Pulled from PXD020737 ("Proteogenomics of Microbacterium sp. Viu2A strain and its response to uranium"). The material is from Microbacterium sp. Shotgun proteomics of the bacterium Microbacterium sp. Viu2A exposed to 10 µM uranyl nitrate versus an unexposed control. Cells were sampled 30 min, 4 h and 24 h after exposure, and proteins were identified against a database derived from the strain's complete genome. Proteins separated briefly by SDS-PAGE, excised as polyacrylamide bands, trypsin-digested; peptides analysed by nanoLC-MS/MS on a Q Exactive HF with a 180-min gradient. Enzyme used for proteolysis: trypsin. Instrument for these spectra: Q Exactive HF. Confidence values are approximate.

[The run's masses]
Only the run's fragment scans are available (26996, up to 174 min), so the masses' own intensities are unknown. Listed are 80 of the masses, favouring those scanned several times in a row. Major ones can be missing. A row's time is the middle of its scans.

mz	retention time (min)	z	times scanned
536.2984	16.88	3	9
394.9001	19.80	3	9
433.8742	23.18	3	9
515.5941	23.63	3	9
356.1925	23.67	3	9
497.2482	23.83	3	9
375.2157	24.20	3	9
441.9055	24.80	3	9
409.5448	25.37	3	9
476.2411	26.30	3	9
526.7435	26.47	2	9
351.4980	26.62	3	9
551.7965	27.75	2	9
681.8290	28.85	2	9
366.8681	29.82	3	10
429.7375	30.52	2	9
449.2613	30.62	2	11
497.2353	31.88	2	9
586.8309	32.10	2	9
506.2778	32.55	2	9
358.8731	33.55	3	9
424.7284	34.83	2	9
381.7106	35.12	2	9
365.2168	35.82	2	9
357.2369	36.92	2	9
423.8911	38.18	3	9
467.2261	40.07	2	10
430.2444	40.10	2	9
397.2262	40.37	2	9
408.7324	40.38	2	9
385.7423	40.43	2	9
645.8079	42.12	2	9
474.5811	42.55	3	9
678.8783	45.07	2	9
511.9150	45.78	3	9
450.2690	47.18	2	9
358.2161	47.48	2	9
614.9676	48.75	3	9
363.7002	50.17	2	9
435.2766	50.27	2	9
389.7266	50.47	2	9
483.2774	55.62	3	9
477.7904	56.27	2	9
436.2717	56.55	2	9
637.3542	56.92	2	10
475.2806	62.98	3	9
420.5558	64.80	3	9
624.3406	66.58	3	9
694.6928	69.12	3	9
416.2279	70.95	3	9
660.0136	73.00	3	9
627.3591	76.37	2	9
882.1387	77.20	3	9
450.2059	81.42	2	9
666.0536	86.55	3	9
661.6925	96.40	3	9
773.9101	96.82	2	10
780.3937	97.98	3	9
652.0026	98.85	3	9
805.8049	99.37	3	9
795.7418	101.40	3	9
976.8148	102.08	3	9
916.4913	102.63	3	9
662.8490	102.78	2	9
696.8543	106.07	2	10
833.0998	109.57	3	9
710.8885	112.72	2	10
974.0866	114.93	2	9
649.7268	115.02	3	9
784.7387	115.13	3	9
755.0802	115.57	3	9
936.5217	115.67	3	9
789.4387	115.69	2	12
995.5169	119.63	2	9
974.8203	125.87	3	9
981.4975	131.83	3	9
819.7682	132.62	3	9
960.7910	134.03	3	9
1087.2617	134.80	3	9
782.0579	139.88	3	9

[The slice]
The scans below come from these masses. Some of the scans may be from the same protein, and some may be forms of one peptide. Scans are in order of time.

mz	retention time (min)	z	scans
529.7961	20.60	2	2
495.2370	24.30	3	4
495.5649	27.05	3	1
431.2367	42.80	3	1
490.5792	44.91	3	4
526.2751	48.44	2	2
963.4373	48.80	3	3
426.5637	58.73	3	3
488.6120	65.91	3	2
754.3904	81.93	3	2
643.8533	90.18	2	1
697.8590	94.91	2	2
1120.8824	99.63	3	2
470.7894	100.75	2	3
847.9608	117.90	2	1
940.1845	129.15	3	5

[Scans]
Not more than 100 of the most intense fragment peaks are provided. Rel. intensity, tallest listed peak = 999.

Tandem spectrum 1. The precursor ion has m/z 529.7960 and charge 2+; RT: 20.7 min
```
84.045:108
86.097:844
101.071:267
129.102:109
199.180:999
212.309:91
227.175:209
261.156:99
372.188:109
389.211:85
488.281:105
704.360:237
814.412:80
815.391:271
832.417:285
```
Rank 1: LIQSEVQNK
Confidence: 99%
What each peak is: 199.180 -> a_2; 86.097 -> L/I immonium; 832.417 -> y_7; 815.391 -> y_7-NH3; 101.071 -> Q immonium; 704.360 -> y_6; 227.175 -> b_2; 129.102 -> y_1-H2O; 372.188 -> y_3-NH3; 84.045 -> E-H2O immonium; 488.281 -> y_4; 261.156 -> y_2; 389.211 -> y_3; 814.412 -> y_7-H2O

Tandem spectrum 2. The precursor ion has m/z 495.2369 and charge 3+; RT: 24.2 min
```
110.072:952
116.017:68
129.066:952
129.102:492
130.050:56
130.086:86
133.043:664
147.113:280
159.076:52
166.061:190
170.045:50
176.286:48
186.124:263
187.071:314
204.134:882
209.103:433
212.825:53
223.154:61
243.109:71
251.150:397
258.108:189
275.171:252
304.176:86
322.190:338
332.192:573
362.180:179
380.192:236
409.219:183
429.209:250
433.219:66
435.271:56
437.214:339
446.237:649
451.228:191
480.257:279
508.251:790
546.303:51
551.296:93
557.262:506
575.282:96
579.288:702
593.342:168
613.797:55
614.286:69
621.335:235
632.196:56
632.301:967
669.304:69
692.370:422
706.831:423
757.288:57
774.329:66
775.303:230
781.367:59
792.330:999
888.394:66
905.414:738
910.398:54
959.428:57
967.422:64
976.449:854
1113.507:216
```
Rank 1: AGEIHAIC[+57.0215]GENGAGK
Confidence: 99%
What each peak is: 792.330 -> y_8; 632.301 -> y_7; 129.066 -> b_2; 110.072 -> H immonium; 204.134 -> y_2; 976.449 -> y_10; 508.251 -> b_5; 905.414 -> y_9; 579.288 -> b_6; 133.043 -> C(cam) immonium; 446.237 -> y_5; 332.192 -> y_4; 557.262 -> y_11^2; 129.102 -> y_1-H2O; 209.103 -> int. HA; 706.831 -> y_14^2; 692.370 -> b_7; 251.150 -> int. IH; 437.214 -> int. GEIH; 322.190 -> int. IHA; 187.071 -> int. GE; 147.113 -> y_1; 480.257 -> a_5; 186.124 -> y_2-H2O; 275.171 -> y_3; 429.209 -> y_5-NH3; 380.192 -> int. EIH; 775.303 -> y_8-NH3; 1113.507 -> y_11; 451.228 -> int. EIHA; 258.108 -> b_3; 362.180 -> int. EIH-H2O; 575.282 -> y_6; 551.296 -> a_6; 130.086 -> y_1-NH3; 243.109 -> int. NGA; 614.286 -> y_7-H2O; 669.304 -> b_14^2; 774.329 -> y_8-H2O; 888.394 -> y_9-NH3; 223.154 -> int. IH-CO; 959.428 -> y_10-NH3; 435.271 -> int. IHAI; 613.797 -> y_12^2; 159.076 -> int. GE-CO

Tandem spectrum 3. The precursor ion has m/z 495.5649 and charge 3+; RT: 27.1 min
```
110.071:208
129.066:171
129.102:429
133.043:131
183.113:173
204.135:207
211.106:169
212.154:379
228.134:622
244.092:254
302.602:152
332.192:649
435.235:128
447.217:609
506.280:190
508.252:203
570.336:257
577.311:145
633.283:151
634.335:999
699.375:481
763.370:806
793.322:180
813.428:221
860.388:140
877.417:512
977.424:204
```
Against scan 2, this peptide measures about 0.98 Da heavier. The peaks in common include scan 2's b_2, b_5, y_2 and y_4. Shifted by that mass: that scan's y_5 to 447.217, y_7 to 633.283, y_8 to 793.322, y_10 to 977.424.
Rank 1: AGEIHAIC[+57.0215]GEN[+0.9840]GAGK
Confidence: 99%
What each peak is: 332.192 -> y_4; 447.217 -> y_5; 129.102 -> y_1-H2O; 244.092 -> int. N[+0.9840]GA; 110.071 -> H immonium; 204.135 -> y_2; 977.424 -> y_10; 508.252 -> b_5; 793.322 -> y_8; 129.066 -> b_2; 633.283 -> y_7; 133.043 -> C(cam) immonium

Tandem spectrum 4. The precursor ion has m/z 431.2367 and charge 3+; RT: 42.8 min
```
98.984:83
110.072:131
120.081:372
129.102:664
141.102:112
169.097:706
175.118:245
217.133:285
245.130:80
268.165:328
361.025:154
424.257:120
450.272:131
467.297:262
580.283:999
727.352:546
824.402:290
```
Rank 1: unidentified

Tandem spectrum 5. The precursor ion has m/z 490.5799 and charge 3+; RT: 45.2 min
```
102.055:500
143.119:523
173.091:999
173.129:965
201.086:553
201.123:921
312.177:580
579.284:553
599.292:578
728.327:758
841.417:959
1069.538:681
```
Rank 1: AETVEVLEASEHR
Confidence: 99%
What each peak is: 173.091 -> a_2; 173.129 -> int. TV-CO; 841.417 -> y_7; 201.123 -> int. TV; 728.327 -> y_6; 1069.538 -> y_9; 312.177 -> y_2; 599.292 -> y_5; 201.086 -> b_2; 102.055 -> E immonium

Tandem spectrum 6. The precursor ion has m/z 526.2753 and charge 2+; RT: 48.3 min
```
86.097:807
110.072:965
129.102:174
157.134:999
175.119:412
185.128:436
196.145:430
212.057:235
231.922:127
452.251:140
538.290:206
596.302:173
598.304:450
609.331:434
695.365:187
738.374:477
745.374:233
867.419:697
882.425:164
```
Rank 1: ALEEASLYR
Confidence: 99%
What each peak is: 157.134 -> a_2; 86.097 -> L/I immonium; 867.419 -> y_7; 738.374 -> y_6; 185.128 -> b_2; 609.331 -> y_5; 175.119 -> y_1; 538.290 -> y_4

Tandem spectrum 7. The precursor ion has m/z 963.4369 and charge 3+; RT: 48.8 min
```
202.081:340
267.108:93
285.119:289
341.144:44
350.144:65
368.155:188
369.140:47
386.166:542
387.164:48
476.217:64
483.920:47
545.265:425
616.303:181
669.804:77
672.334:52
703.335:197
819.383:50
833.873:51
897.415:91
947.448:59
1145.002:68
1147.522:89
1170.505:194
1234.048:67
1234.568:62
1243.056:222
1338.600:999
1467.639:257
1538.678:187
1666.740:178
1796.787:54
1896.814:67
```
Rank 1: NSTTPVGSTFTEGAAEPASGEGHSAPSADR
Confidence: 90%
What each peak is: 1338.600 -> y_14; 386.166 -> b_4-H2O; 545.265 -> y_5; 202.081 -> b_2; 285.119 -> b_3-H2O; 1467.639 -> y_15; 1243.056 -> y_26^2; 703.335 -> y_7; 1170.505 -> y_12; 1538.678 -> y_16; 616.303 -> y_6; 1666.740 -> y_18; 897.415 -> y_9; 669.804 -> y_14^2; 1145.002 -> y_24^2; 1896.814 -> y_20; 1234.048 -> y_26-H2O^2; 833.873 -> y_18^2

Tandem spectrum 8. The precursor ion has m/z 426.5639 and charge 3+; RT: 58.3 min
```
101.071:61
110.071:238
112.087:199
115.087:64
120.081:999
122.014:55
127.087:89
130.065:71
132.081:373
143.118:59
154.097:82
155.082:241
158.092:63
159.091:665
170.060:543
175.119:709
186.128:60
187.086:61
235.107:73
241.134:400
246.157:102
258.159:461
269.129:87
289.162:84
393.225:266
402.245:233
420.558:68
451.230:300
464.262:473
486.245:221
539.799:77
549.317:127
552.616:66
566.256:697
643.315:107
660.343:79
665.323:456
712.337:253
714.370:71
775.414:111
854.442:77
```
Rank 1: QAFRPEFLNR
Confidence: 99%
What each peak is: 120.081 -> F immonium; 175.119 -> y_1; 712.337 -> b_6-NH3; 402.245 -> y_3; 486.245 -> b_4-NH3; 112.087 -> R-NH3 immonium; 549.317 -> y_4; 775.414 -> y_6; 289.162 -> y_2; 660.343 -> y_5-H2O; 539.799 -> y_8^2; 420.558 -> precursor-H2O^3; 158.092 -> y_1-NH3; 101.071 -> a_1

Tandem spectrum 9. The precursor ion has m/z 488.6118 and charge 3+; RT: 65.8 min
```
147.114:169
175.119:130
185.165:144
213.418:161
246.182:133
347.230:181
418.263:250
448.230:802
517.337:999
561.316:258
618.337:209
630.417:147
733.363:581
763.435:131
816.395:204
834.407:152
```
Rank 1: RYAGLGDTIVATVK
Confidence: 99%
What each peak is: 517.337 -> y_5; 448.230 -> b_4; 733.363 -> b_7; 561.316 -> b_5; 418.263 -> y_4; 618.337 -> b_6; 816.395 -> b_8-H2O; 347.230 -> y_3; 147.114 -> y_1; 834.407 -> b_8; 630.417 -> y_6; 246.182 -> y_2

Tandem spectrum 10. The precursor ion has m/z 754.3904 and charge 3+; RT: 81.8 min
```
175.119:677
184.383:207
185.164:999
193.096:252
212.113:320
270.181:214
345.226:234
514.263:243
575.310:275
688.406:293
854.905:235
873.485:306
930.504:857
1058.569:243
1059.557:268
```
Rank 1: LVGAPPGYVGYEQGGQLTEAVR
Confidence: 90%
What each peak is: 185.164 -> a_2; 930.504 -> y_9; 175.119 -> y_1; 873.485 -> y_8; 688.406 -> y_6; 575.310 -> y_5; 1058.569 -> y_10; 854.905 -> y_16-H2O^2; 345.226 -> y_3; 270.181 -> b_3

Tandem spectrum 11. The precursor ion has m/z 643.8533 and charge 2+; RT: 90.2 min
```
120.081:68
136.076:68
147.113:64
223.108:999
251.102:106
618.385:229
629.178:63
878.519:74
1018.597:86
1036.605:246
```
Rank 1: SYGTFLSGTLIK
Confidence: 90%
What each peak is: 223.108 -> a_2; 1036.605 -> y_10; 618.385 -> y_6; 251.102 -> b_2; 1018.597 -> y_10-H2O; 120.081 -> F immonium; 136.076 -> Y immonium; 147.113 -> y_1

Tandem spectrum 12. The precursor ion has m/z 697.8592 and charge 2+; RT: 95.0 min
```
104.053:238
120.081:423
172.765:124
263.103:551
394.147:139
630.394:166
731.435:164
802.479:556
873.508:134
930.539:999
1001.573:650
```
Rank 1: FDMAGAATSLAAIR
Confidence: 99%
What each peak is: 930.539 -> y_10; 1001.573 -> y_11; 802.479 -> y_8; 263.103 -> b_2; 120.081 -> F immonium; 104.053 -> M immonium; 630.394 -> y_6; 731.435 -> y_7; 394.147 -> b_3; 873.508 -> y_9

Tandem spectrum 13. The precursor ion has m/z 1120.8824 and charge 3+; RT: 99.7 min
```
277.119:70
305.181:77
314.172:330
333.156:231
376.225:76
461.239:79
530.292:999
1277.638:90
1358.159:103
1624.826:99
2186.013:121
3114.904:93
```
Rank 1: ALEFGQPEPIETYSSSPHLYEDLNIPQGTK
Confidence: 60%
What each peak is: 530.292 -> y_5; 314.172 -> b_3; 333.156 -> int. FGQ; 1358.159 -> y_24^2; 1624.826 -> y_14; 1277.638 -> y_11; 461.239 -> b_4; 305.181 -> y_3; 277.119 -> int. EF

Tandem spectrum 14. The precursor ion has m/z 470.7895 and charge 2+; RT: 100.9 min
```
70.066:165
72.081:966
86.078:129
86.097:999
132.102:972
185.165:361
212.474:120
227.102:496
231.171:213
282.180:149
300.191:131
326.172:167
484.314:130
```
Rank 1: IVSLAPEVI
Confidence: 99%
What each peak is: 86.097 -> L/I immonium; 132.102 -> y_1; 72.081 -> V immonium; 227.102 -> int. PE; 185.165 -> a_2; 231.171 -> y_2; 326.172 -> int. PEV; 70.066 -> P immonium; 282.180 -> b_3-H2O; 300.191 -> b_3; 484.314 -> b_5

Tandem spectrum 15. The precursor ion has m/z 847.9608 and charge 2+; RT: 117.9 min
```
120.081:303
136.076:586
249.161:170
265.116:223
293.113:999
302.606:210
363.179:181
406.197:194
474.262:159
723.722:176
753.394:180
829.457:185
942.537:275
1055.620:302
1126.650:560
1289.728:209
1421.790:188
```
Rank 1: YEIYAIINQLAAQGK
Confidence: 99%
What each peak is: 293.113 -> b_2; 136.076 -> Y immonium; 1126.650 -> y_11; 1055.620 -> y_10; 942.537 -> y_9; 265.116 -> a_2; 1289.728 -> y_12; 406.197 -> b_3; 829.457 -> y_8; 753.394 -> b_6; 474.262 -> y_5

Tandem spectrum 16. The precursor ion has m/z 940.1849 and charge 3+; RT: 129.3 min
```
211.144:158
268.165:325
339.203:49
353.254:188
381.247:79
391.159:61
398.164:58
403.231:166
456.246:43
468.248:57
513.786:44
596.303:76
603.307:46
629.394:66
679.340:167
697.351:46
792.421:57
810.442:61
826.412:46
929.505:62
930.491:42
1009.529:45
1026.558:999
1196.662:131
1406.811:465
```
Rank 1: GIVDAFPIQEQTIPLGLPGQDIIGQAK
Confidence: 90%
What each peak is: 1026.558 -> y_10; 1406.811 -> y_14; 268.165 -> int. PLG; 403.231 -> y_4; 211.144 -> int. PI; 1196.662 -> y_12; 381.247 -> int. IPLG; 596.303 -> int. PIQEQ; 629.394 -> y_6; 929.505 -> y_9; 398.164 -> int. PGQD; 468.248 -> int. PIQE; 339.203 -> int. PIQ; 603.307 -> b_6; 697.351 -> int. PIQEQT; 1009.529 -> y_10-NH3; 513.786 -> y_10^2; 456.246 -> b_5

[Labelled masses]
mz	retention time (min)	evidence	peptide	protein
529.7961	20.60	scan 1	LIQSEVQNK	AAA domain-containing protein (A0AAD3ZYJ2)
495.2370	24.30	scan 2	AGEIHAIC[+57.0215]GENGAGK	gguA
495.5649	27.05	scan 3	AGEIHAIC[+57.0215]GEN[+0.9840]GAGK	gguA
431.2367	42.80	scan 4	unlabelled	-
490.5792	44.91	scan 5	AETVEVLEASEHR	Class I SAM-dependent RNA methyltransferase (A0AAD3X3B6)
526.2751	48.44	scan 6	ALEEASLYR	mfd
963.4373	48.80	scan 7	NSTTPVGSTFTEGAAEPASGEGHSAPSADR	RNA helicase (A0AAD3X5I7)
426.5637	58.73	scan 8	QAFRPEFLNR	AAA domain-containing protein (A0AAD3ZYJ2)
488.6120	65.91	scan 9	RYAGLGDTIVATVK	rplN
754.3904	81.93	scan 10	LVGAPPGYVGYEQGGQLTEAVR	AAA domain-containing protein (A0AAD3ZYJ2)
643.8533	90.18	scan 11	SYGTFLSGTLIK	gguA
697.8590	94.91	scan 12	FDMAGAATSLAAIR	pepA
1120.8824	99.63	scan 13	ALEFGQPEPIETYSSSPHLYEDLNIPQGTK (uncertain)	RNA helicase (A0AAD3X5I7), if the peptide is right
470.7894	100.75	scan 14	IVSLAPEVI	rplN
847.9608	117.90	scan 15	YEIYAIINQLAAQGK	gguA
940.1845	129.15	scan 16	GIVDAFPIQEQTIPLGLPGQDIIGQAK	RNA helicase (A0AAD3X5I7)

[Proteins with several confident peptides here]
- Scans 1, 8 and 10: 3 peptides of AAA domain-containing protein (F6W70_00990, A0AAD3ZYJ2, Microbacterium maritypicum). These scans cover residues 505-526, 604-613 and 677-685 of its 735 residues.
- Scans 2, 3, 11 and 15: 3 peptides of Sugar ABC transporter ATP-binding protein (gguA, A0ACD4BAS7, Microbacterium maritypicum). These scans cover residues 30-44, 314-325 and 445-459 of its 513 residues.
- Scans 7 and 16: 2 peptides of RNA helicase (F6W70_05590, A0AAD3X5I7, Microbacterium maritypicum). These scans cover residues 21-47 and 434-463 of its 506 residues. Scan 13 may belong here too.
- Scans 9 and 14: 2 peptides of 50S ribosomal protein L14 (rplN, A0ACD4B3V3, Microbacterium maritypicum). These scans cover residues 31-44 and 114-122 of its 122 residues.